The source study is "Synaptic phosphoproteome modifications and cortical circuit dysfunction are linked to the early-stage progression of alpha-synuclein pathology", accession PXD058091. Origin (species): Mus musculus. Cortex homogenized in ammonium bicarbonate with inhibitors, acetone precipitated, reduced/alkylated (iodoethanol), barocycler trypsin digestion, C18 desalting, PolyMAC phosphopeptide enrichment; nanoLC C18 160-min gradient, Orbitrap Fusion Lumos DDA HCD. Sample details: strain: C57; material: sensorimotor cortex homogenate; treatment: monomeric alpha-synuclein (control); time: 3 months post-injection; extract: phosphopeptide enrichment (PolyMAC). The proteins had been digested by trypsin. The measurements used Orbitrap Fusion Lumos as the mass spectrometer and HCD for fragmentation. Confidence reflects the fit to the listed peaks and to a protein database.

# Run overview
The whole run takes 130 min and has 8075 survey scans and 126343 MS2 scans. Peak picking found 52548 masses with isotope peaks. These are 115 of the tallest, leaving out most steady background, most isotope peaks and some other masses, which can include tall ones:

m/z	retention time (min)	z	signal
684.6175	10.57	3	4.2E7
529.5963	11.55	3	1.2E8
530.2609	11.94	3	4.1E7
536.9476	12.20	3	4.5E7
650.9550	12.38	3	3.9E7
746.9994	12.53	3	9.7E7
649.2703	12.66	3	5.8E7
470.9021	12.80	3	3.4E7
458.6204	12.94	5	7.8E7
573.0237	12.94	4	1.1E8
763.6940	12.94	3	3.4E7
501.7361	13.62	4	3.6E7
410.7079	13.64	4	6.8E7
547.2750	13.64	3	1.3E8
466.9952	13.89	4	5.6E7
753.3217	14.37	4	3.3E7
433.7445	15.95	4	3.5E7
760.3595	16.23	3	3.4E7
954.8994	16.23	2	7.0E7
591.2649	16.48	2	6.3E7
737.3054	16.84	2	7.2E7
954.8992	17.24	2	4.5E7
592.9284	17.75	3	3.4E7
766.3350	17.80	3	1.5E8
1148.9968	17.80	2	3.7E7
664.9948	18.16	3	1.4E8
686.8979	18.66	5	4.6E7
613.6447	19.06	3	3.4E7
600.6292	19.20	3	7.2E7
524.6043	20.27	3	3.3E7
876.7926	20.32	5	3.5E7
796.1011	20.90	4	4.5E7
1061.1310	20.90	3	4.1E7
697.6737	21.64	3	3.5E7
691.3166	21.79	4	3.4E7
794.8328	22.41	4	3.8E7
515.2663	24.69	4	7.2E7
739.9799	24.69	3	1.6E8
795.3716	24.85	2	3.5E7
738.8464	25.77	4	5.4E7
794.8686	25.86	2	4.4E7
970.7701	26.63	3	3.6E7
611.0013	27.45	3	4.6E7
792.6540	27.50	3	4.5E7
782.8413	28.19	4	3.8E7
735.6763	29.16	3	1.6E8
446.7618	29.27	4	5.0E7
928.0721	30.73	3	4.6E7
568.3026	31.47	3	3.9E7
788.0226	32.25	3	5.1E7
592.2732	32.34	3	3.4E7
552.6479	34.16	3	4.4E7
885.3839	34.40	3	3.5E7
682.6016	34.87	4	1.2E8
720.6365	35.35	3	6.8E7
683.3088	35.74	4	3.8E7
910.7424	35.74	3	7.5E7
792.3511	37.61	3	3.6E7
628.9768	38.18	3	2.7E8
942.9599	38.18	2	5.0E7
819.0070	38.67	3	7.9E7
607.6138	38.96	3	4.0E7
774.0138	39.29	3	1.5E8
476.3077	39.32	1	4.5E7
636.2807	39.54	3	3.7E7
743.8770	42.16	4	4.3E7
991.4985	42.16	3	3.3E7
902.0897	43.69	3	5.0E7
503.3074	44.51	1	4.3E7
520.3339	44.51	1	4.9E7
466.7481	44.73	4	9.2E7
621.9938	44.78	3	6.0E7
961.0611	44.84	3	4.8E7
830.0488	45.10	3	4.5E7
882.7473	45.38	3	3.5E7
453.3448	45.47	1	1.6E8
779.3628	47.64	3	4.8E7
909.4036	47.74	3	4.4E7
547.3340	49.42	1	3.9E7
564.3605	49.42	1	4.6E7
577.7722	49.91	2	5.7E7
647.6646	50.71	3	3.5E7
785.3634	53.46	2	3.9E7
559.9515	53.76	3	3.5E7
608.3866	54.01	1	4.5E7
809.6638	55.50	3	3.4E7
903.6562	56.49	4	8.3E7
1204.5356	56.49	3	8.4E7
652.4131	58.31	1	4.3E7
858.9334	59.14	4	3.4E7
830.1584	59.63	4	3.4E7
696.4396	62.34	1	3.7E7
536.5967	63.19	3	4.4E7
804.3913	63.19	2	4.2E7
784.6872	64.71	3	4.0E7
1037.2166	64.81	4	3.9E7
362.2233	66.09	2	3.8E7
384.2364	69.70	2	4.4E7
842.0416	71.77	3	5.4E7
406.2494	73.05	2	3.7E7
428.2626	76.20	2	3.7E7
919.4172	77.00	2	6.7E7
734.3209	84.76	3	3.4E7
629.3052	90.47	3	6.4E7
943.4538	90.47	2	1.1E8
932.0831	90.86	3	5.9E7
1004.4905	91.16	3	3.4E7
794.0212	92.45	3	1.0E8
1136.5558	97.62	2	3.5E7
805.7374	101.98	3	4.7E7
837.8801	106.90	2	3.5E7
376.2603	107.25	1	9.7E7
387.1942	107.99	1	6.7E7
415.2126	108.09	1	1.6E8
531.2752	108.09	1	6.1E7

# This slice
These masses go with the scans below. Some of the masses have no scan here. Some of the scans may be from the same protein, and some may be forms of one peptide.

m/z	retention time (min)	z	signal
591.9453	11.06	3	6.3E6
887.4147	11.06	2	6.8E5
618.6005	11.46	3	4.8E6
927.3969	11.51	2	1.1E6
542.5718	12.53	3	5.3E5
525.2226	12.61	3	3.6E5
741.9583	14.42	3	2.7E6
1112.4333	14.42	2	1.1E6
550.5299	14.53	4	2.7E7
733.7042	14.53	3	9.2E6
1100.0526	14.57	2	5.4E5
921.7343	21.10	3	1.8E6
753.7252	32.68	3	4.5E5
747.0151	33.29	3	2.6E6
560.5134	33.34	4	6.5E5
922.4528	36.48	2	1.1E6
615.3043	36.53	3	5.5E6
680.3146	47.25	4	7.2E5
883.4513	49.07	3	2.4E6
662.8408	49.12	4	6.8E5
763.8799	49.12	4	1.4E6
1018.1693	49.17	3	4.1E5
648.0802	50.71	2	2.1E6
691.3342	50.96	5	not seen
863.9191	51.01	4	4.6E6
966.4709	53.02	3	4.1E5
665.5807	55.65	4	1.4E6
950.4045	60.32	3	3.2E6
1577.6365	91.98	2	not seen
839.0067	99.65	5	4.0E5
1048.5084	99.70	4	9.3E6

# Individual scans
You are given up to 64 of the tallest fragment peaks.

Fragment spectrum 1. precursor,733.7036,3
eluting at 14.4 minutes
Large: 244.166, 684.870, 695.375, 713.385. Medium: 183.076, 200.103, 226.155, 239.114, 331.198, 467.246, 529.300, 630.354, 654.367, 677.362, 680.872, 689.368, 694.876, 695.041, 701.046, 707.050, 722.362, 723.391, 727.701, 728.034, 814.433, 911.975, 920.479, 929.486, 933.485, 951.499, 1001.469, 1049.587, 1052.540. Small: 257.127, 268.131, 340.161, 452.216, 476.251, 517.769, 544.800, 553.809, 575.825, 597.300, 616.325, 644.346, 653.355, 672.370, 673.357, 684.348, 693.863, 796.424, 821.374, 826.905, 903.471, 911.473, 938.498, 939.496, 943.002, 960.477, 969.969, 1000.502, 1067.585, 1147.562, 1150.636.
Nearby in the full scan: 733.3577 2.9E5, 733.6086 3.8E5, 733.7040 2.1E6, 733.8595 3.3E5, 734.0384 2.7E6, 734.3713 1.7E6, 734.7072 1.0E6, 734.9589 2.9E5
Assigned peaks: y7 (713.39) | y2 (244.17) | y7-H2O (695.38) | precursor-H3PO4^3+ (701.05) | y8 (814.43) | y9 (951.50) | b7-H3PO4 (723.39) | y5 (529.30) | precursor-NH3^3+ (728.03) | b3-H2O (239.11) | b2 (200.10) | y2-H2O (226.16) | y3 (331.20) | y9-H2O^2+ (467.25) | b10-H3PO4 (1049.59) | b13-H3PO4^2+ (694.88) | y10 (1052.54) | b2-NH3 (183.08) | precursor-H2O^3+ (727.70) | b18-H3PO4^2+ (929.49) | b9-H2O (1001.47) | y13-H2O^2+ (680.87) | y9-H2O (933.49) | b6 (654.37) | b12-H3PO4^2+ (644.35) | b7 (821.37) | b18-NH3^2+ (969.97) | b11-H3PO4 (1150.64) | y10-H2O^2+ (517.77) | y6 (616.33) | b11-H3PO4^2+ (575.83) | y18^2+ (1000.50) | internal THT (340.16) | b15-H2O^2+ (826.91) | y8-H2O (796.42) | y9^2+ (476.25) | b10 (1147.56) | b3 (257.13)
ID: AQGQIRS[Phospho]PTKTHTPSPTSPK - 95%
From: Adenylyl cyclase-associated protein 2 (Cap2, Q9CYT6)

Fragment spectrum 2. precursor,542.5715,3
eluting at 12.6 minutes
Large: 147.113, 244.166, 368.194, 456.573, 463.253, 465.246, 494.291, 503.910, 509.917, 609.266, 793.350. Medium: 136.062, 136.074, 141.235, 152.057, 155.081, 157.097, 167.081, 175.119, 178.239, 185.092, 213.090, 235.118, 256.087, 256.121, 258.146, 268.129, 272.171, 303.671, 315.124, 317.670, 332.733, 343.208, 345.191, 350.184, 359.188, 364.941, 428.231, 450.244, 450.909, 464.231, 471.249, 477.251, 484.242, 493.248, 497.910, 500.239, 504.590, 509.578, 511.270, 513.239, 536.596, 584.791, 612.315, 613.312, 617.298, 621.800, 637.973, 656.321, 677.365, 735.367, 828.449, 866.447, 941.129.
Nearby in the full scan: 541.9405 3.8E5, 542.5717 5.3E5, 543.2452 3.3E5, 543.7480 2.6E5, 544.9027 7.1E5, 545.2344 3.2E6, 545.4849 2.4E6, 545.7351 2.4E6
Assigned peaks: precursor-H3PO4^3+ (509.92) | b7-H3PO4^2+ (368.19) | y7 (793.35) | y1 (147.11) | y5 (609.27) | y2 (244.17) | b2 (185.09) | b6-H2O^2+ (317.67) | y11-H3PO4^2+ (621.80) | b5^2+ (258.15) | a2 (157.10) | b3-H2O (268.13) | b2-H2O (167.08)
ID: SPTKTHT[Phospho]PSPTS[Phospho]PK - 35%; else SPTKT[Phospho]HTPSPTS[Phospho]PK - 30%; else S[Phospho]PTKTHTPSPTS[Phospho]PK - 25%
From: Adenylyl cyclase-associated protein 2 (Cap2, Q9CYT6)

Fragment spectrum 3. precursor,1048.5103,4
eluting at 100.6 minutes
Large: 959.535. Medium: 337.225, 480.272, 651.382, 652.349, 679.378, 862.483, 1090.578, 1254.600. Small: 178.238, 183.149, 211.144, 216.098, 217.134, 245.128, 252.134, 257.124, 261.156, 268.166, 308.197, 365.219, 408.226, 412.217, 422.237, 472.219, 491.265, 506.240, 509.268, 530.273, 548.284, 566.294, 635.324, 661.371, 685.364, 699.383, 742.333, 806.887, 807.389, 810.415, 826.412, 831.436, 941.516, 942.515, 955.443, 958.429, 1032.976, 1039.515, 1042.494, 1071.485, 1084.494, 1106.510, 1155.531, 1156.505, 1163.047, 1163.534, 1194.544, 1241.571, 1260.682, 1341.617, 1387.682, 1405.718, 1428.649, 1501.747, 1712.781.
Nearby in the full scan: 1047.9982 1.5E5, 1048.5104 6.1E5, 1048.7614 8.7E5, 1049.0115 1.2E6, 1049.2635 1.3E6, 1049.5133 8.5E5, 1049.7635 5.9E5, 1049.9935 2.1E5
Assigned peaks: y8 (959.54) | y5 (652.35) | y8^2+ (480.27) | y7 (862.48) | y9 (1090.58) | b11 (1254.60) | internal IP-CO (183.15) | internal IPGP (365.22) | internal PPL (308.20) | b10 (1155.53) | y3 (408.23) | b4 (472.22) | y8-NH3 (942.52) | internal PF (245.13) | y18^2+ (941.52) | b9 (1084.49) | internal PGPLG (422.24) | b2 (216.10) | internal PGP (252.13) | internal IP (211.14) | b16-H3PO4 (1712.78) | internal PPLPFF (699.38) | y5-NH3 (635.32) | y2 (261.16) | internal PFFN (506.24) | internal QQ (257.12) | internal PF-CO (217.13) | b22-H3PO4^2+ (1163.05) | b13 (1428.65) | internal IPG (268.17) | b12 (1341.62) | y11 (1260.68) | b8 (955.44) | b21-H3PO4^2+ (1106.51) | internal PLGSG (412.22) | b7 (826.41)
ID: SQQQKPEEEAVSSSQS[Phospho]PTATEIPGPLGSGLMPPLPFFNK - 65%; else SQQQKPEEEAVSSS[Phospho]QSPTATEIPGPLGSGLMPPLPFFNK - 20%; else SQQQKPEEEAVSS[Phospho]SQSPTATEIPGPLGSGLMPPLPFFNK - 5%
From: Reticulon-1 (Rtn1, Q8K0T0)

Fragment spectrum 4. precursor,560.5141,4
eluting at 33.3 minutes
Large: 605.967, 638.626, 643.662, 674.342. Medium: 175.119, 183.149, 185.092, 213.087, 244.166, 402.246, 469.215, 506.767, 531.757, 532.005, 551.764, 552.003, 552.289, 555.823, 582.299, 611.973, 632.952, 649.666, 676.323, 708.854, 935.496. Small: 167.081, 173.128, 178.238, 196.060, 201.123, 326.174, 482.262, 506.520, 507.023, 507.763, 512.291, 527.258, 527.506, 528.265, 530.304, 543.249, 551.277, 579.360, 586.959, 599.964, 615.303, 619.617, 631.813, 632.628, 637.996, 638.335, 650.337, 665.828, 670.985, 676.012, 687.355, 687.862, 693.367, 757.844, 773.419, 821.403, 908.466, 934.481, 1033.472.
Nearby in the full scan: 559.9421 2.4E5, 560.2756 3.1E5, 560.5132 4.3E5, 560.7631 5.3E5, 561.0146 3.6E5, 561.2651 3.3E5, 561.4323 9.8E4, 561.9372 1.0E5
Assigned peaks: y11^2+ (674.34) | y16^3+ (638.63) | y17^3+ (676.32) | a2 (185.09) | b2 (213.09) | y18^4+ (531.76) | y1 (175.12) | y18^4+ M+1 (532.01) | y3 (402.25) | y12-H3PO4^2+ (708.85) | y4 (530.30) | y5 (693.37) | y12^2+ (757.84) | y15^3+ (619.62) | y11-NH3^2+ (665.83) | b3 (326.17) | y7 (908.47) | y4-H2O (512.29) | internal PGRES (527.26)
ID: DPLGARDS[Phospho]PGRESQYQNLR - 99%
From: IQ motif and SEC7 domain-containing protein 2 (Iqsec2, Q5DU25)

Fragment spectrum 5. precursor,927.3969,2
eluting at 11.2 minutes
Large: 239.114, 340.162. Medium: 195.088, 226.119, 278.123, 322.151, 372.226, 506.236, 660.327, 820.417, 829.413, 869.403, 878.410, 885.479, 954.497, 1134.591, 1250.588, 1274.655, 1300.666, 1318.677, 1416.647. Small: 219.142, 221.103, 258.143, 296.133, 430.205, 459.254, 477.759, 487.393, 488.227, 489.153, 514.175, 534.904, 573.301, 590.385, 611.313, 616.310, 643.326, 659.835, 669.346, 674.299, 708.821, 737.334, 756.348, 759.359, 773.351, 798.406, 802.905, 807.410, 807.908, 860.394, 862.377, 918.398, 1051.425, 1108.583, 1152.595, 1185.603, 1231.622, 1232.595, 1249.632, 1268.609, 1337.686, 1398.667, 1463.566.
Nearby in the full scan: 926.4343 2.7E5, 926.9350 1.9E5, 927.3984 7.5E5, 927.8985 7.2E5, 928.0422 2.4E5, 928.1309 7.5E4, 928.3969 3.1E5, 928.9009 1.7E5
Assigned peaks: b2 (239.11) | b3 (340.16) | y8 (885.48) | y3 (372.23) | precursor-H3PO4^2+ (878.41) | b3-H2O (322.15) | internal PQ (226.12) | y9-H3PO4 (954.50) | b5-H3PO4 (506.24) | y11 (1250.59) | y6 (660.33) | y13-H3PO4 (1416.65) | y4 (459.25) | precursor-H2O^2+ (918.40) | y14-H3PO4^2+ (759.36) | internal PKSNSP (611.31) | y13-H3PO4^2+ (708.82) | y9-H3PO4^2+ (477.76) | y11-H3PO4 (1152.60) | y5 (573.30) | y2-NH3 (258.14) | b2-H2O (221.10)
ID: THTPS[Phospho]PTS[Phospho]PKSNSPQK - 98%
From: Adenylyl cyclase-associated protein 2 (Cap2, Q9CYT6)

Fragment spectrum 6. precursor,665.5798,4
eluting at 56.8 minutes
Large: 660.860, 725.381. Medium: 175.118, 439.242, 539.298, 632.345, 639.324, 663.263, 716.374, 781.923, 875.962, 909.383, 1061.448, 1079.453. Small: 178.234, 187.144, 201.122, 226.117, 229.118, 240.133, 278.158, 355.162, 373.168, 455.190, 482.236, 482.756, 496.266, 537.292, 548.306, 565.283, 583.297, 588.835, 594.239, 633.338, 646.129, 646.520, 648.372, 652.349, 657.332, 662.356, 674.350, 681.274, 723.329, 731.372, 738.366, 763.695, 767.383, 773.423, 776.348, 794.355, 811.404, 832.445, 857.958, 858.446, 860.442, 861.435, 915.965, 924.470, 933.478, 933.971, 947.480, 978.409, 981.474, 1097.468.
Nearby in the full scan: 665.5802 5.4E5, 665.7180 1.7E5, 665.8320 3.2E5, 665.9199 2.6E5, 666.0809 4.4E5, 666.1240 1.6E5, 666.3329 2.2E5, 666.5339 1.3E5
Assigned peaks: y13^2+ (725.38) | y12^2+ (660.86) | y14^2+ (781.92) | b8 (909.38) | b10-H2O (1079.45) | y16^2+ (875.96) | b6-H2O (663.26) | y13-H2O^2+ (716.37) | y1 (175.12) | y9^2+ (539.30) | y7^2+ (439.24) | y11^2+ (632.35) | b8-H3PO4 (811.40) | y8^2+ (482.76) | y15^2+ (832.45) | y10^2+ (588.84) | b6 (681.27) | b9-H2O (978.41) | b7-H2O (776.35) | b7 (794.36) | y8-NH3 (947.48) | y4 (537.29) | b6-H3PO4 (583.30) | b5-H3PO4 (496.27) | y6-NH3 (773.42) | internal LD (229.12) | y17^2+ (933.48) | y17-H2O^2+ (924.47) | b10 (1097.47) | b5 (594.24) | internal SL (201.12) | b8^2+ (455.19) | internal GSLD (373.17) | y12-NH3^2+ (652.35) | y7-NH3 (860.44)
ID: RNS[Phospho]VGSLDSTIEGSVISSPRPHQR - 99%
From: IQ motif and SEC7 domain-containing protein 2 (Iqsec2, Q5DU25)

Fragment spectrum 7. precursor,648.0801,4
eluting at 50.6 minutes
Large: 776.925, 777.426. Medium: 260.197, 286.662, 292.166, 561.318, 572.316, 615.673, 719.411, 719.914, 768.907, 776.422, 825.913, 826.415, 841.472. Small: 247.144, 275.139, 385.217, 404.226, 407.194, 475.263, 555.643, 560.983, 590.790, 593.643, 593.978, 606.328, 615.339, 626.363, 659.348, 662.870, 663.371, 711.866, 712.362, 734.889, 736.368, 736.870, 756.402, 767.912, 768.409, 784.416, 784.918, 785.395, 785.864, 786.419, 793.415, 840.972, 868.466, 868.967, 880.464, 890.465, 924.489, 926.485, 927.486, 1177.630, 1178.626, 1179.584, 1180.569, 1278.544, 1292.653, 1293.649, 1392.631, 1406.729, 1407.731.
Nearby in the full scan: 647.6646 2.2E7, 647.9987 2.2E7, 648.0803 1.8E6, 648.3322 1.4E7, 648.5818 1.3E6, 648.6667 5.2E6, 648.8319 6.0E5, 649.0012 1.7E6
Assigned peaks: y6 (572.32) | y6^2+ (286.66) | b16-H3PO4^2+ M+1 (784.92) | b18-H3PO4^2+ M+1 (868.97) | b16-H3PO4^2+ (784.42) | b18-H3PO4^2+ (868.47) | y5 (475.26) | y10 (924.49) | b12-H3PO4 M+1 (1178.63) | y4 (404.23) | y7 (659.35) | y8 (756.40) | b12-H3PO4 (1177.63) | b9-H3PO4 (880.46) | b15-H3PO4^2+ (734.89)
ID: ASRPLSAS[Phospho]QPSLPHGVPAPSPAASAR - 35%; else ASRPLS[Phospho]ASQPSLPHGVPAPSPAASAR - 25%; else AS[Phospho]RPLSASQPSLPHGVPAPSPAASAR - 15%; else ASRPLSASQPS[Phospho]LPHGVPAPSPAASAR - 10%
From: Potassium/sodium hyperpolarization-activated cyclic nucleotide-gated channel 2 (Hcn2, O88703)

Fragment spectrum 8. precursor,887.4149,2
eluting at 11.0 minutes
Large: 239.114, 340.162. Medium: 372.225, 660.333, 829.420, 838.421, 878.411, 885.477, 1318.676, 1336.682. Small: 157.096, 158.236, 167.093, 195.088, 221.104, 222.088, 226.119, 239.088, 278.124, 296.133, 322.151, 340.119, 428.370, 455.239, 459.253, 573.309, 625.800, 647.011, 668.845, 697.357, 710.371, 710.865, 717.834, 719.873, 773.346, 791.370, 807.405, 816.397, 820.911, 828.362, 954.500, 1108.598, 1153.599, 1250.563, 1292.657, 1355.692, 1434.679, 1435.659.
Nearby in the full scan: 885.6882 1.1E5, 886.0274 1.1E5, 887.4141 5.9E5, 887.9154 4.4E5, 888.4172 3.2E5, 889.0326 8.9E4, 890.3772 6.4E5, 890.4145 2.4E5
Compared with scan 5, the neutral mass is about 79.96 Da lighter. The peaks in common include scan 5's b2, b3, y3, y4, y5, y6, y8 and y11.
Assigned peaks: b2 (239.11) | b3 (340.16) | y13-H3PO4 (1336.68) | y8 (885.48) | y6 (660.33) | y3 (372.23) | precursor-H3PO4^2+ (838.42) | precursor-H2O^2+ (878.41) | y9-H3PO4 (954.50) | y13 (1434.68) | y11 (1250.56) | b3-H2O (322.15) | y13^2+ (717.83) | internal PQ (226.12) | b8-H3PO4 (791.37) | y13-H3PO4^2+ (668.85) | y11^2+ (625.80) | y5 (573.31) | y15-NH3^2+ (828.36) | y4 (459.25) | b2-H2O (221.10)
ID: THTPSPTS[Phospho]PKSNSPQK - 95%
From: Adenylyl cyclase-associated protein 2 (Cap2, Q9CYT6)

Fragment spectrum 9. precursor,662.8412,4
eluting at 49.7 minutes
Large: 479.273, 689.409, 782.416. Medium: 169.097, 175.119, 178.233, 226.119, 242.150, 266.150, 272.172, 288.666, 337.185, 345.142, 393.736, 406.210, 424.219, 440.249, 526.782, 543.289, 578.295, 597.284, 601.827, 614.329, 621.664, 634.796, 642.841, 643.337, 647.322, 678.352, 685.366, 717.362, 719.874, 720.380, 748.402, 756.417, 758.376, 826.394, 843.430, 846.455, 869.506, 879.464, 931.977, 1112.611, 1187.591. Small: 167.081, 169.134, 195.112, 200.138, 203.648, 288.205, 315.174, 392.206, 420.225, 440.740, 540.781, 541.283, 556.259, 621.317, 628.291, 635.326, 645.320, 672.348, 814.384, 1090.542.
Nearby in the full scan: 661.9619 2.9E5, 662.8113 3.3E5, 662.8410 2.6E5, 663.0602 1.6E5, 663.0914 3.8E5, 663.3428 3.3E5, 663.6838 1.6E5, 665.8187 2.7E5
Assigned peaks: b7 (689.41) | y8 (782.42) | b5 (479.27) | y5 (543.29) | y6 (614.33) | y14-H3PO4^2+ M+1 (643.34) | y14-H3PO4^2+ (642.84) | y9 (879.46) | y16-H3PO4^2+ M+1 (720.38) | y16-H3PO4^2+ (719.87) | y1 (175.12) | y7 (685.37) | b6^2+ (288.67) | internal PPAA (337.19) | b8^2+ (393.74) | internal APP (266.15) | internal AP (169.10) | internal PPAAS (424.22) | y2 (272.17) | internal PGPPA (420.23) | internal PP (195.11)
ID: RAPPGPLPPAASPGPPAAS[Phospho]PPAAPSSPR - 85%; else RAPPGPLPPAAS[Phospho]PGPPAASPPAAPSSPR - 5%
From: Potassium/sodium hyperpolarization-activated cyclic nucleotide-gated channel 2 (Hcn2, O88703)

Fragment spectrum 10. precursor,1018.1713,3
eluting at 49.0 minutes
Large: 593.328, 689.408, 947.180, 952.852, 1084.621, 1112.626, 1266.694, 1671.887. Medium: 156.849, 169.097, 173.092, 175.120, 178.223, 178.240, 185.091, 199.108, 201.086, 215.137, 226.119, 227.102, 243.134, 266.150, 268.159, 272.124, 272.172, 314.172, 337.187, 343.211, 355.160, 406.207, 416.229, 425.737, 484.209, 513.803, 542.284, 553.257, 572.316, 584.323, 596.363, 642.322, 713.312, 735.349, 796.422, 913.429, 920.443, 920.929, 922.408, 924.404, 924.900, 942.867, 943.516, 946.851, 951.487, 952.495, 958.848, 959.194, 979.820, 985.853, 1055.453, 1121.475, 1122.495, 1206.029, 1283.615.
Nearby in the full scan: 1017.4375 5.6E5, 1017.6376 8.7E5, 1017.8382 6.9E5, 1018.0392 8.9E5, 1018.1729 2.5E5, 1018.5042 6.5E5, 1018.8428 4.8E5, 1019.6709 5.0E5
Against scan 9, the neutral mass is about 404.16 Da heavier. Recurring here: scan 9's b7, y1 and y2. Moved by the same mass: that scan's y9 to 1283.62 (y12 here).
Assigned peaks: b12 (1112.63) | y12-H3PO4^2+ (593.33) | b19-H3PO4 (1671.89) | a12 (1084.62) | b7 (689.41) | b14 (1266.69) | y5 (596.36) | y12^2+ (642.32) | y2 (272.17) | internal PPAA (337.19) | y12 (1283.62) | y1 (175.12) | y3 (343.21) | y18-H2O^2+ (913.43) | internal APP (266.15) | y18^2+ (922.41)
ID: RAPPGPLPPAASPGPPAAS[Phospho]PPAAPSS[Phospho]PRAPR - 85%; else RAPPGPLPPAASPGPPAAS[Phospho]PPAAPS[Phospho]SPRAPR - 5%
From: Potassium/sodium hyperpolarization-activated cyclic nucleotide-gated channel 2 (Hcn2, O88703)

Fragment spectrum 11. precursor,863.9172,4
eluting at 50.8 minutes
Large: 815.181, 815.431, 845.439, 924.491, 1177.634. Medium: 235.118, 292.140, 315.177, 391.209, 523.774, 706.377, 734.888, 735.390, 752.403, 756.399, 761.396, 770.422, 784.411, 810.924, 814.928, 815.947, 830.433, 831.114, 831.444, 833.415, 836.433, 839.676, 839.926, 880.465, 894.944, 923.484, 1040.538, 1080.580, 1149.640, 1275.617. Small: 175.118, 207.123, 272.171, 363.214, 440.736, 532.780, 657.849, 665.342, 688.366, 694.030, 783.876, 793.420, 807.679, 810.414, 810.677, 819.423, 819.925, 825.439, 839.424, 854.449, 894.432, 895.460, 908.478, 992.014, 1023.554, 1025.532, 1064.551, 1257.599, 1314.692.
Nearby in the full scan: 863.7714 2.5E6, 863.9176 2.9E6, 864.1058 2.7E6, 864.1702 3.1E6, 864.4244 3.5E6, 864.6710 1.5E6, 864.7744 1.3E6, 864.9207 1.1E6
Assigned peaks: y18-H3PO4^2+ (845.44) | b12-H3PO4 (1177.63) | b16-H3PO4^2+ (784.41) | b15-H3PO4^2+ M+1 (735.39) | b15-H3PO4^2+ (734.89) | precursor-H3PO4^4+ M+1 (839.68) | b9-H3PO4 (880.47) | precursor-H3PO4^4+ M+2 (839.93) | y20-H3PO4^2+ (923.48) | internal PHGV (391.21) | internal PHG (292.14) | y22-H3PO4^2+ (1040.54) | b8-H3PO4 (752.40) | y16-H3PO4^2+ (761.40) | b3 (315.18) | b12 (1275.62) | b14-H3PO4^2+ (706.38) | b16^2+ (833.42) | b11-H3PO4 (1064.55) | precursor-H3PO4^4+ (839.42) | b15^2+ (783.88) | y18^2+ (894.43) | b12-H2O (1257.60) | y2 (272.17) | b9-H3PO4^2+ (440.74) | y21-H3PO4^2+ (992.01) | b11-H3PO4^2+ (532.78) | y1 (175.12)
ID: ASRPLSAS[Phospho]QPSLPHGVPAPSPAASARPASSST[Phospho]PR - 10%; else ASRPLS[Phospho]ASQPSLPHGVPAPSPAASARPASSST[Phospho]PR - 10%; else ASRPLSAS[Phospho]QPSLPHGVPAPSPAASARPASS[Phospho]STPR - 10%; else ASRPLSAS[Phospho]QPSLPHGVPAPSPAASARPASSS[Phospho]TPR - 10%; else other - 60%
From: Potassium/sodium hyperpolarization-activated cyclic nucleotide-gated channel 2 (Hcn2, O88703), if the peptide is right

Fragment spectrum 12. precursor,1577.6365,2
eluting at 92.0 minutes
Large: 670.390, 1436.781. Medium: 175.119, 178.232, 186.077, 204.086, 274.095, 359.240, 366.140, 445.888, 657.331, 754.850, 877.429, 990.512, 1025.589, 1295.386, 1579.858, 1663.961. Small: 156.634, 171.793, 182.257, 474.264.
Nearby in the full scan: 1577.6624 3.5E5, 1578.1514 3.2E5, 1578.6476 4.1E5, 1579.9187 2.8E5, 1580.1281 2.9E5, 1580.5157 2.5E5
Assigned peaks: y13 (1436.78) | y6 (670.39) | y3 (359.24) | y1 (175.12) | y9 (1025.59) | y4 (474.26)
ID: C[Carbamidomethyl]YDS[Phospho]PPS[Phospho]S[Phospho]PEMNIPSLNNQLPVDAIR - 30%; else C[Carbamidomethyl]Y[Phospho]DS[Phospho]PPSS[Phospho]PEMNIPSLNNQLPVDAIR - 15%; else C[Carbamidomethyl]Y[Phospho]DSPPS[Phospho]S[Phospho]PEMNIPSLNNQLPVDAIR - 5%; else C[Carbamidomethyl]Y[Phospho]DS[Phospho]PPS[Phospho]SPEMNIPSLNNQLPVDAIR - 5%; else other - 45%
From: Protein PALS2 (Pals2, Q9JLB0), if the peptide is right

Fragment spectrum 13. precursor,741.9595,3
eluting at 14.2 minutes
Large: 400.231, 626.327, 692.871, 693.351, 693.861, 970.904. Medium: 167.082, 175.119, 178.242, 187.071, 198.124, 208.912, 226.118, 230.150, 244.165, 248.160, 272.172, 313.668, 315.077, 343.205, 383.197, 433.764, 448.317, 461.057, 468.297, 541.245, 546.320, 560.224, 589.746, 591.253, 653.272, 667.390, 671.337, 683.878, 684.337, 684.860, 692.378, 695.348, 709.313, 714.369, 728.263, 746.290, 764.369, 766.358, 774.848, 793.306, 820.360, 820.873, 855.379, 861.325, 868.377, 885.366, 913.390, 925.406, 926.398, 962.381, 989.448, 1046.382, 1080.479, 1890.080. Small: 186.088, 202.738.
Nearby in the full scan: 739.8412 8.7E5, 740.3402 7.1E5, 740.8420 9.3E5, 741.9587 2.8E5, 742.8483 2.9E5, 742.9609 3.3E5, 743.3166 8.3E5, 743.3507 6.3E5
Assigned peaks: y6 (626.33) | y4 (400.23) | y18-H3PO4^2+ (970.90) | internal GPA (226.12) | b11 (1046.38) | y8-H3PO4 (855.38) | y7-H3PO4 (695.35) | y1 (175.12) | y17-H3PO4^2+ (913.39) | y10^2+ (589.75) | y10-H3PO4 (1080.48) | y15-H3PO4^2+ (820.36) | y3 (343.21) | y17^2+ (962.38) | y6^2+ (313.67) | b3 (186.09)
ID: GGAN[Deamidated]GEC[Carbamidomethyl]GRGEPQC[Carbamidomethyl]S[Phospho]PEGPAR - 90%
From: Potassium/sodium hyperpolarization-activated cyclic nucleotide-gated channel 2 (Hcn2, O88703)

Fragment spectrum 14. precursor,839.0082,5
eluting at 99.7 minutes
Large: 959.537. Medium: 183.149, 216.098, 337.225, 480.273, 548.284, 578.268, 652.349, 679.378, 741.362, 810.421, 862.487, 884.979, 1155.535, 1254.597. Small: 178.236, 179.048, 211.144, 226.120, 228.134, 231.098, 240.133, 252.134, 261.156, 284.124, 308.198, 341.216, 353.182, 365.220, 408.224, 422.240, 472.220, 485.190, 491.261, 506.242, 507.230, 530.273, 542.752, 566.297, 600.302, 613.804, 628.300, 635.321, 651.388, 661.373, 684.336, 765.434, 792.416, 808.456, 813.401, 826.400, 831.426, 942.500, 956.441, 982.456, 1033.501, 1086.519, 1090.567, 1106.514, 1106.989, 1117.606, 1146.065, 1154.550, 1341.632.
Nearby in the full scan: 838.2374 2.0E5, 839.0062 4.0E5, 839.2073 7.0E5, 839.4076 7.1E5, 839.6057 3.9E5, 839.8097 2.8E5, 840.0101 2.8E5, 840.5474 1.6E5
Assigned peaks: y8 (959.54) | y8^2+ (480.27) | y5 (652.35) | y7 (862.49) | y17^2+ (884.98) | b10 (1155.54) | b11 (1254.60) | b10^2+ (578.27) | b2 (216.10) | internal IP-CO (183.15) | internal PGPLG (422.24) | y9 (1090.57) | b4 (472.22) | b9^2+ (542.75) | b21-H3PO4^2+ (1106.51) | internal IPGP (365.22) | y2 (261.16) | y8-NH3 (942.50) | internal PPL (308.20) | b12 (1341.63) | internal PEEE (485.19) | internal IP (211.14) | b7 (826.40) | internal PGP (252.13) | y5-NH3 (635.32) | y6 (765.43) | internal TE (231.10) | b5 (600.30) | internal PFFN (506.24) | y3 (408.22)
ID: SQQQKPEEEAVSSSQS[Phospho]PTATEIPGPLGSGLMPPLPFFNK - 55%; else SQQQKPEEEAVSSS[Phospho]QSPTATEIPGPLGSGLMPPLPFFNK - 15%; else SQQQKPEEEAVSS[Phospho]SQSPTATEIPGPLGSGLMPPLPFFNK - 10%; else other - 20%
From: Reticulon-1 (Rtn1, Q8K0T0), if the peptide is right

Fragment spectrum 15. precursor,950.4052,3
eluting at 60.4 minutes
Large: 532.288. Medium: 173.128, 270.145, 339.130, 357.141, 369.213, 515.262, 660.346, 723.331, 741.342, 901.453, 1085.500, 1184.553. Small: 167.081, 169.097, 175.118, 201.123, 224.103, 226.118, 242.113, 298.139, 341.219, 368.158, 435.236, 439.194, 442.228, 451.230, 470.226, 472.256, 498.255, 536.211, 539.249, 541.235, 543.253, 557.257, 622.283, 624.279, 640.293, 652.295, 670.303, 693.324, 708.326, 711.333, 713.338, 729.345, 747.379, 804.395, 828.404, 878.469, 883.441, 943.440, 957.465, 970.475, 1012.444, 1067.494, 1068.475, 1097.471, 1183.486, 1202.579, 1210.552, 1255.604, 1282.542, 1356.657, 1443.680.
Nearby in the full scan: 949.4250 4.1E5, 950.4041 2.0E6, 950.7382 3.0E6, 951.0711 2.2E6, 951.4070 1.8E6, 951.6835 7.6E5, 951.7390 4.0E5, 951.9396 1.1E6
Assigned peaks: y4 (532.29) | y8 (901.45) | y10-H3PO4 (1085.50) | b8-H3PO4 (741.34) | internal PGSD (357.14) | b3-H3PO4 (270.15) | a2 (173.13) | y5 (660.35) | y4-NH3 (515.26) | b4-H3PO4 (369.21) | y9-H3PO4 (970.48) | y6 (747.38) | y7 (804.40) | b2 (201.12) | y3 (435.24) | y12-H3PO4 (1255.60) | y1 (175.12) | b5-H3PO4 (498.26) | internal PGSDLS (557.26) | y14-H3PO4 (1443.68) | internal PGS (242.11) | b7-H3PO4 (670.30) | y10 (1183.49) | y13-H3PO4 (1356.66) | internal PGSDL (470.23) | b12-H3PO4 (1097.47) | y10-H3PO4^2+ (543.25) | y8^2+ (451.23) | internal PGS-H2O (224.10) | internal AP (169.10) | y11 (1282.54) | internal QP (226.12) | y8-H2O^2+ (442.23) | b13-H3PO4 (1210.55) | y8-H2O (883.44)
ID: TVS[Phospho]VEGDAPGSDLSTAVDS[Phospho]PGSQPPYR - 80%; else TVSVEGDAPGS[Phospho]DLSTAVDS[Phospho]PGSQPPYR - 15%
From: a variant or close relative of IQ motif and SEC7 domain-containing protein 2 (Iqsec2, Q5DU25)

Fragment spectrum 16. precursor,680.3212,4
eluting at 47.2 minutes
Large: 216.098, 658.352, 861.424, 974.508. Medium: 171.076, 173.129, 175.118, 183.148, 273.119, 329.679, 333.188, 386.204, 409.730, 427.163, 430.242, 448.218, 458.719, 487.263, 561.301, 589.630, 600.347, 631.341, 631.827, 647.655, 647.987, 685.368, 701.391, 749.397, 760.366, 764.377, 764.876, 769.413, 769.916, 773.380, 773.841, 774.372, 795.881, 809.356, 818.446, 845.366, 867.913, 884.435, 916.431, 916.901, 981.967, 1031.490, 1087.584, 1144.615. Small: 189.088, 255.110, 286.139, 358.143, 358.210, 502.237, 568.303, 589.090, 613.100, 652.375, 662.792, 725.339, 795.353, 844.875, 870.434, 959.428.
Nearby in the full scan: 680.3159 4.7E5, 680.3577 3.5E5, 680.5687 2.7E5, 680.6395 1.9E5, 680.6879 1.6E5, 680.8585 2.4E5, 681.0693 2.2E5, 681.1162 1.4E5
Assigned peaks: y6 (658.35) | y4-NH3^2+ (216.10) | y6^2+ (329.68) | b16^2+ (809.36) | b19-H3PO4^2+ (867.91) | y7 (773.38) | b19^2+ (916.90) | b21-H3PO4^2+ (981.97) | y1 (175.12) | y5 (561.30) | y4 (448.22) | y3 (333.19) | b15^2+ (773.84) | b17-H3PO4^2+ (795.88) | b16-H3PO4^2+ (760.37) | b17^2+ (844.88) | internal GLD (286.14)
ID: TAAPSPDRRDSAS[Phospho]PGAASGLDPLDSAR - 45%; else TAAPS[Phospho]PDRRDSASPGAASGLDPLDSAR - 30%; else TAAPSPDRRDS[Phospho]ASPGAASGLDPLDSAR - 10%; else T[Phospho]AAPSPDRRDSASPGAASGLDPLDSAR - 5%
From: Potassium/sodium hyperpolarization-activated cyclic nucleotide-gated channel 2 (Hcn2, O88703)
Probable co-eluting peptide: NTGIIC[Carbamidomethyl]TIGPASR (2+, m/z 680.36): b3 (273.12) | b4 (386.20) | y4 (430.24) | y5 (487.26) | y6 (600.35) | y7 (701.39) | y8 (861.42) | y9 (974.51) | y11 (1144.62)

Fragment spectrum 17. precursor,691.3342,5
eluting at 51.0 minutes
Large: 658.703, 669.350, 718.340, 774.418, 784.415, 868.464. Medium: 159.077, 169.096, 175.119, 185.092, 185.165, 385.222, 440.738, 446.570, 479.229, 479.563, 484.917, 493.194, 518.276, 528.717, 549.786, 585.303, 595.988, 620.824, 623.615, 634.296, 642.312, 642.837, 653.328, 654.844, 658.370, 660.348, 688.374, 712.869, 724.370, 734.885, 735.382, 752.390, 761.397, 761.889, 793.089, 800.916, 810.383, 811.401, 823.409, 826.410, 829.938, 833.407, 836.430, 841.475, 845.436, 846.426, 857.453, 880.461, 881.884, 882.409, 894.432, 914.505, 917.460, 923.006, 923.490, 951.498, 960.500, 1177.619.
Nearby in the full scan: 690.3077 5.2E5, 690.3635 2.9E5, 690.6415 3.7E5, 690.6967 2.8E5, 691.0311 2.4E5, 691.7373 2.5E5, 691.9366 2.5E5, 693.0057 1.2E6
Assigned peaks: y14-H3PO4^2+ (669.35) | b18-H3PO4^2+ (868.46) | b16-H3PO4^2+ (784.42) | y14^2+ (718.34) | y14^3+ M+1 (479.56) | y12-H3PO4^2+ (585.30) | y13-H3PO4^2+ (620.82) | y18-H3PO4^2+ (845.44) | b9-H3PO4 (880.46) | y14^3+ (479.23) | y16-H3PO4^2+ (761.40) | y20-H3PO4^2+ (923.49) | b18^2+ (917.46) | b9-H3PO4^2+ (440.74) | y15-H3PO4^2+ (712.87) | y16^2+ (810.38) | internal PA (169.10) | b15-H3PO4^2+ M+1 (735.38) | y12^2+ (634.30) | b12-H3PO4 (1177.62) | y18^2+ (894.43) | b20-H3PO4^2+ (960.50) | internal PS (185.09) | y1 (175.12) | b16^2+ (833.41) | y11-H3PO4^2+ (549.79) | b2 (159.08) | b15-H3PO4^2+ (734.89)
ID: ASRPLS[Phospho]ASQPSLPHGVPAPSPAASARPASSST[Phospho]PR - 10%; else ASRPLS[Phospho]ASQPSLPHGVPAPSPAASARPASS[Phospho]STPR - 10%; else ASRPLS[Phospho]ASQPSLPHGVPAPSPAASARPASSS[Phospho]TPR - 10%; else ASRPLSAS[Phospho]QPSLPHGVPAPSPAASARPASSST[Phospho]PR - 10%; else other - 60%
From: Potassium/sodium hyperpolarization-activated cyclic nucleotide-gated channel 2 (Hcn2, O88703), if the peptide is right

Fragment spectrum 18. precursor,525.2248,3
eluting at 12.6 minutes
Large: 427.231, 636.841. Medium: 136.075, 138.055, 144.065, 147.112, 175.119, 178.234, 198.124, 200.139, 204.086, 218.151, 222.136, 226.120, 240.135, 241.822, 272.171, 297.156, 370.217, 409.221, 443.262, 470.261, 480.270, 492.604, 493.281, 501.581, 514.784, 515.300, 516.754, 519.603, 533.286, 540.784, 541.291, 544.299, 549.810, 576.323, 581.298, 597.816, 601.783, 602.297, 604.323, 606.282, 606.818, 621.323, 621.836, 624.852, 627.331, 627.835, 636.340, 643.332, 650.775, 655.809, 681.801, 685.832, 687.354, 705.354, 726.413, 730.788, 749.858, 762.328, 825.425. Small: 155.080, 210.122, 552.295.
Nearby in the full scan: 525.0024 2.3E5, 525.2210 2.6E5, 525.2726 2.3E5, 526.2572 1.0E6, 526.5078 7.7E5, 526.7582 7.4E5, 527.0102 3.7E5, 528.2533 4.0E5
Assigned peaks: y13-H3PO4^2+ (681.80) | y5 (443.26) | y1 (147.11) | y12-H3PO4^2+ (601.78) | y12^2+ (650.78) | y13^2+ (730.79) | y2 (218.15) | y6 (544.30) | y5^2+ (222.14) | y2-H2O (200.14)
ID: LC[Carbamidomethyl]SRDS[Phospho]AC[Carbamidomethyl]TPGAAK - 50%; else LC[Carbamidomethyl]SRDSAC[Carbamidomethyl]T[Phospho]PGAAK - 30%; else LC[Carbamidomethyl]S[Phospho]RDSAC[Carbamidomethyl]TPGAAK - 5%
From: Potassium/sodium hyperpolarization-activated cyclic nucleotide-gated channel 2 (Hcn2, O88703)

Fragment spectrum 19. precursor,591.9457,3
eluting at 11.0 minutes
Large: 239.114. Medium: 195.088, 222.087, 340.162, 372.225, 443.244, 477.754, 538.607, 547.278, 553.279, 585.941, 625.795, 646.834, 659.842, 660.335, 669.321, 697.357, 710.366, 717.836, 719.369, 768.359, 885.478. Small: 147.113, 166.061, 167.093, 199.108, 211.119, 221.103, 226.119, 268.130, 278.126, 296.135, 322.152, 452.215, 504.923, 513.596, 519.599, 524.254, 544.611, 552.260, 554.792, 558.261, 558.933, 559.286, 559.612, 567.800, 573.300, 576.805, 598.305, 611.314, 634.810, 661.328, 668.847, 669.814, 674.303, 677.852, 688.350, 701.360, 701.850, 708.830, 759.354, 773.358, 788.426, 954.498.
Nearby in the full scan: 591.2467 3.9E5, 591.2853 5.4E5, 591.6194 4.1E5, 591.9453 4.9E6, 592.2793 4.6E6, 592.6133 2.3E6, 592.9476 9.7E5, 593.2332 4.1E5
The same neutral mass as scan 8, at another charge and at about the same time. Recurring here: scan 8's b2, b3, y3, y5, y6, y8, y11^2+ and y13^2+.
Assigned peaks: b2 (239.11) | b3 (340.16) | y13^2+ (717.84) | precursor-H2O^3+ (585.94) | y6 (660.34) | y14^2+ (768.36) | y11^2+ (625.80) | y8^2+ (443.24) | y9-H3PO4^2+ (477.75) | y3 (372.23) | y8 (885.48) | y14-H3PO4^2+ (719.37) | y13-H3PO4^2+ (668.85) | y14-H2O^2+ (759.35) | y1 (147.11) | precursor-H3PO4^3+ (559.29) | b3-H2O (322.15) | a2 (211.12) | internal PKSNSP (611.31) | y13-H2O^2+ (708.83) | b2-H2O (221.10) | y9-H3PO4 (954.50) | y11-H3PO4^2+ (576.81) | internal PQ (226.12) | internal TP (199.11) | y7 (788.43) | y5 (573.30) | y15^3+ (558.26)
ID: THTPSPTS[Phospho]PKSNSPQK - 98%
From: Adenylyl cyclase-associated protein 2 (Cap2, Q9CYT6)

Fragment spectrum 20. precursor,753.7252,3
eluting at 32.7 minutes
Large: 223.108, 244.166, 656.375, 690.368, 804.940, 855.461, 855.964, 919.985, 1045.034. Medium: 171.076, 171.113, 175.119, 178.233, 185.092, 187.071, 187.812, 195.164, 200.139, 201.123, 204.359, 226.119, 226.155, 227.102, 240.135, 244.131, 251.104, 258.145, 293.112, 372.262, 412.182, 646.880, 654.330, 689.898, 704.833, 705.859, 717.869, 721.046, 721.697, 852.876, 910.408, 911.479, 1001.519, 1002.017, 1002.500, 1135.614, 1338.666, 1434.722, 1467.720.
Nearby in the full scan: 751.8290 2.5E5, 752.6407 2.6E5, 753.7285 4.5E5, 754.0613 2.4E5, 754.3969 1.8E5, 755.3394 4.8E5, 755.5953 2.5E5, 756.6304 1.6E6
Assigned peaks: y16^2+ M+1 (855.96) | y2 (244.17) | y16^2+ (855.46) | y17^2+ (919.99) | y15^2+ (804.94) | y19^2+ (1045.03) | b3 (258.15) | y3 (372.26) | y13^2+ (689.90) | b3-H2O (240.14) | y2-H2O (226.16) | b2 (171.11) | y17-NH3^2+ (911.48) | y18^2+ (1001.52)
ID: GLSYETTESPRPVGQVADKPK - 90%
From: Reticulon-1 (Rtn1, Q8K0T0)

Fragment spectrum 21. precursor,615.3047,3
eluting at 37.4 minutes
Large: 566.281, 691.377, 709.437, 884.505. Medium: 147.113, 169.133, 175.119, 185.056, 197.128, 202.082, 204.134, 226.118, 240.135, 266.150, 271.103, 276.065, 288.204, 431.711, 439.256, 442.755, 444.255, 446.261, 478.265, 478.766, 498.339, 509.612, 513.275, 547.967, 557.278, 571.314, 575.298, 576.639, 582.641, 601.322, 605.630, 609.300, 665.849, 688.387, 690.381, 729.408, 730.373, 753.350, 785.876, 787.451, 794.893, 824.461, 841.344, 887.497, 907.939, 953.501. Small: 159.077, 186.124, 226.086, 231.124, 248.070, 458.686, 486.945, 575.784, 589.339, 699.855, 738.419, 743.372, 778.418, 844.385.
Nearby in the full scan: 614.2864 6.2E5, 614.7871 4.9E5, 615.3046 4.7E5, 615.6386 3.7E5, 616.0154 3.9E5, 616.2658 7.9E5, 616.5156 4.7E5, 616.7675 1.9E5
Assigned peaks: y8 (884.51) | y2 (204.13) | y6 (688.39) | y5 (575.30) | y8^2+ (442.76) | precursor-H3PO4^3+ (582.64) | y7 (787.45) | precursor-H2O^3+ (609.30) | b3-H3PO4 (271.10) | b2 (202.08) | b8-H3PO4^2+ (431.71) | y13-H2O^2+ (729.41) | internal PVLE (439.26) | b2-NH3 (185.06) | b7-H2O (841.34) | y4 (446.26) | y1 (147.11) | y13^2+ (738.42) | y2-H2O (186.12)
ID: SNS[Phospho]PQKHTPVLELEGK - 85%; else SNSPQKHT[Phospho]PVLELEGK - 10%
From: Adenylyl cyclase-associated protein 2 (Cap2, Q9CYT6)
Probable co-eluting peptide: DC[Carbamidomethyl]EDPNPLIR (2+, m/z 614.79): y1 (175.12) | b2 (276.07) | y2 (288.20) | y4 (498.34) | y6 (709.44) | y7 (824.46) | y8 (953.50)

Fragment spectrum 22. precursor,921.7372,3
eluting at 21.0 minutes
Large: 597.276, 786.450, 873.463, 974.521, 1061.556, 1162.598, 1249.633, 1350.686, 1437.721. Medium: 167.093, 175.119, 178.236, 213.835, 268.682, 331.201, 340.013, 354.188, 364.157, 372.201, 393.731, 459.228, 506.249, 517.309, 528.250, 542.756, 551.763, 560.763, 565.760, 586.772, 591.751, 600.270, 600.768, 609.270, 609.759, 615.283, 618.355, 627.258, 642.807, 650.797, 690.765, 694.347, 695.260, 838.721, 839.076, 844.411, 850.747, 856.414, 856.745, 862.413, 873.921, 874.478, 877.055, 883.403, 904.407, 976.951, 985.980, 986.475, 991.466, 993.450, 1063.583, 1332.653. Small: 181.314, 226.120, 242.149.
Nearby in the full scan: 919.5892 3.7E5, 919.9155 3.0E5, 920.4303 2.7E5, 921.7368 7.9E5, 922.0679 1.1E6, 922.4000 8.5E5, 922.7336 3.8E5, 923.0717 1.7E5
Assigned peaks: y7 (786.45) | y10 (1061.56) | y12 (1249.63) | y8 (873.46) | y14 (1437.72) | y13 (1350.69) | y9 (974.52) | y11 (1162.60) | y1 (175.12) | y21^2+ M+1 (986.48) | b6-H3PO4 (528.25) | y21^2+ (985.98) | b4 (372.20) | b7-H3PO4 (695.26) | b5 (459.23) | y5 (618.36) | y13-H2O (1332.65) | y4 (517.31) | b4-H2O (354.19) | y7^2+ (393.73) | internal LQ (242.15) | internal PGA (226.12)
ID: GASRSS[Phospho]S[Phospho]PGAGGGHSTSTSTSPATTLQR - 40%; else GASRS[Phospho]SS[Phospho]PGAGGGHSTSTSTSPATTLQR - 25%; else GAS[Phospho]RSSS[Phospho]PGAGGGHSTSTSTSPATTLQR - 20%; else other - 15%
From: IQ motif and SEC7 domain-containing protein 2 (Iqsec2, Q5DU25)

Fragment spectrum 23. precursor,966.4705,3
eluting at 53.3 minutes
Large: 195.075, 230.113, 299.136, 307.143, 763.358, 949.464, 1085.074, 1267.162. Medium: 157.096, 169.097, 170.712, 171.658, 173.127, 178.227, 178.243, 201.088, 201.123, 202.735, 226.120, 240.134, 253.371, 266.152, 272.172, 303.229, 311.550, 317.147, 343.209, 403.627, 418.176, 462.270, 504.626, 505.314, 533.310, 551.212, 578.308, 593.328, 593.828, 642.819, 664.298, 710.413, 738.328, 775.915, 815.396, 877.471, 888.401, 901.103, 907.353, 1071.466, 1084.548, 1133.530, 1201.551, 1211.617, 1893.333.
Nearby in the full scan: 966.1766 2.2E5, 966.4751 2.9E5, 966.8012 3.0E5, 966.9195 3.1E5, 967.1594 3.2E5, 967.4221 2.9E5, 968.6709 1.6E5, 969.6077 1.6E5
Assigned peaks: y27-H3PO4^2+ (1267.16) | y6 (763.36) | b2 (169.10) | y12-H3PO4^2+ M+1 (593.83) | y12-H3PO4^2+ (593.33) | a6 (505.31) | b3 (266.15) | b6 (533.31) | y2 (272.17) | y3 (343.21)
ID: APPGPLPPAASPGPPAAS[Phospho]PPAAPSS[Phospho]PRAPR picked at isotope +1 - 25%; else APPGPLPPAAS[Phospho]PGPPAASPPAAPSS[Phospho]PRAPR picked at isotope +1 - 20%; else APPGPLPPAASPGPPAAS[Phospho]PPAAPS[Phospho]SPRAPR picked at isotope +1 - 5%; else other - 50%
From: Potassium/sodium hyperpolarization-activated cyclic nucleotide-gated channel 2 (Hcn2, O88703), if the peptide is right

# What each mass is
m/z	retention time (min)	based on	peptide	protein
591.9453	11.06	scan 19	THTPSPTS[Phospho]PKSNSPQK	Cap2
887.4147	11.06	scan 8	THTPSPTS[Phospho]PKSNSPQK	Cap2
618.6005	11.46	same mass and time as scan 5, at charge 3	THTPS[Phospho]PTS[Phospho]PKSNSPQK	Cap2
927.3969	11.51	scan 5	THTPS[Phospho]PTS[Phospho]PKSNSPQK	Cap2
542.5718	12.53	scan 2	SPTKTHT[Phospho]PSPTS[Phospho]PK (site uncertain)	Cap2
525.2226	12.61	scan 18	LC[Carbamidomethyl]SRDS[Phospho]AC[Carbamidomethyl]TPGAAK (site uncertain)	Hcn2
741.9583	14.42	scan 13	GGAN[Deamidated]GEC[Carbamidomethyl]GRGEPQC[Carbamidomethyl]S[Phospho]PEGPAR	Hcn2
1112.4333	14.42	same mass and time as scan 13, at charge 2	GGAN[Deamidated]GEC[Carbamidomethyl]GRGEPQC[Carbamidomethyl]S[Phospho]PEGPAR	Hcn2
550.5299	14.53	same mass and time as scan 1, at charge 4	AQGQIRS[Phospho]PTKTHTPSPTSPK	Cap2
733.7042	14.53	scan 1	AQGQIRS[Phospho]PTKTHTPSPTSPK	Cap2
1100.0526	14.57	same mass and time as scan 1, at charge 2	AQGQIRS[Phospho]PTKTHTPSPTSPK	Cap2
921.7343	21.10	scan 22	GASRSS[Phospho]S[Phospho]PGAGGGHSTSTSTSPATTLQR (site uncertain)	Iqsec2
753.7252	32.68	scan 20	GLSYETTESPRPVGQVADKPK	Rtn1
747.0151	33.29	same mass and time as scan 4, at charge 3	DPLGARDS[Phospho]PGRESQYQNLR	Iqsec2
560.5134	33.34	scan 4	DPLGARDS[Phospho]PGRESQYQNLR	Iqsec2
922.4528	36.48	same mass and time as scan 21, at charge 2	SNS[Phospho]PQKHTPVLELEGK (site uncertain)	Cap2
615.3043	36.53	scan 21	SNS[Phospho]PQKHTPVLELEGK (site uncertain)	Cap2
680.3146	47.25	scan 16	TAAPSPDRRDSAS[Phospho]PGAASGLDPLDSAR (site uncertain)	Hcn2
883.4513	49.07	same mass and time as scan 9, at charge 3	RAPPGPLPPAASPGPPAAS[Phospho]PPAAPSSPR (site uncertain)	Hcn2
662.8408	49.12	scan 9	RAPPGPLPPAASPGPPAAS[Phospho]PPAAPSSPR (site uncertain)	Hcn2
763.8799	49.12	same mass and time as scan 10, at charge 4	RAPPGPLPPAASPGPPAAS[Phospho]PPAAPSS[Phospho]PRAPR (site uncertain)	Hcn2
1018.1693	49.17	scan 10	RAPPGPLPPAASPGPPAAS[Phospho]PPAAPSS[Phospho]PRAPR (site uncertain)	Hcn2
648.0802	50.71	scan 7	ASRPLSAS[Phospho]QPSLPHGVPAPSPAASAR (site uncertain)	Hcn2
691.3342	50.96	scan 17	ASRPLS[Phospho]ASQPSLPHGVPAPSPAASARPASSST[Phospho]PR (only a guess)	Hcn2, if the peptide is right
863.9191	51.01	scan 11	ASRPLSAS[Phospho]QPSLPHGVPAPSPAASARPASSST[Phospho]PR (only a guess)	Hcn2, if the peptide is right
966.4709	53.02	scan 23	APPGPLPPAASPGPPAAS[Phospho]PPAAPSS[Phospho]PRAPR picked at isotope +1 (only a guess)	Hcn2, if the peptide is right
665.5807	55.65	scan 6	RNS[Phospho]VGSLDSTIEGSVISSPRPHQR	Iqsec2
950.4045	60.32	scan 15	TVS[Phospho]VEGDAPGSDLSTAVDS[Phospho]PGSQPPYR (site uncertain)	a variant or close relative of Iqsec2
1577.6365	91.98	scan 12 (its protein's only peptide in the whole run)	C[Carbamidomethyl]YDS[Phospho]PPS[Phospho]S[Phospho]PEMNIPSLNNQLPVDAIR (only a guess)	Pals2, if the peptide is right (rests on one peptide)
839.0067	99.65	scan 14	SQQQKPEEEAVSSSQS[Phospho]PTATEIPGPLGSGLMPPLPFFNK (uncertain)	Rtn1, if the peptide is right
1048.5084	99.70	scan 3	SQQQKPEEEAVSSSQS[Phospho]PTATEIPGPLGSGLMPPLPFFNK (site uncertain)	Rtn1

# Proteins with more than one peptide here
- Scans 1, 2, 5, 8, 19 and 21: 4 peptides of Adenylyl cyclase-associated protein 2 (Cap2, Q9CYT6). These scans cover residues 294-329 of its 476 residues.
- Scans 3 and 20: 2 peptides of Reticulon-1 (Rtn1, Q8K0T0). These scans cover residues 365-385 and 552-590 of its 780 residues. Scan 14 may belong here too.
- Scans 4, 6, 15 and 22: 4 peptides of IQ motif and SEC7 domain-containing protein 2 (Iqsec2, Q5DU25) or of its close relatives.
- Scans 7, 9, 10, 13, 16 and 18: 6 peptides of Potassium/sodium hyperpolarization-activated cyclic nucleotide-gated channel 2 (Hcn2, O88703). These scans cover residues 62-96, 732-762, 788-813 and 830-856 of its 863 residues. Scans 11, 17 and 23 may belong here too.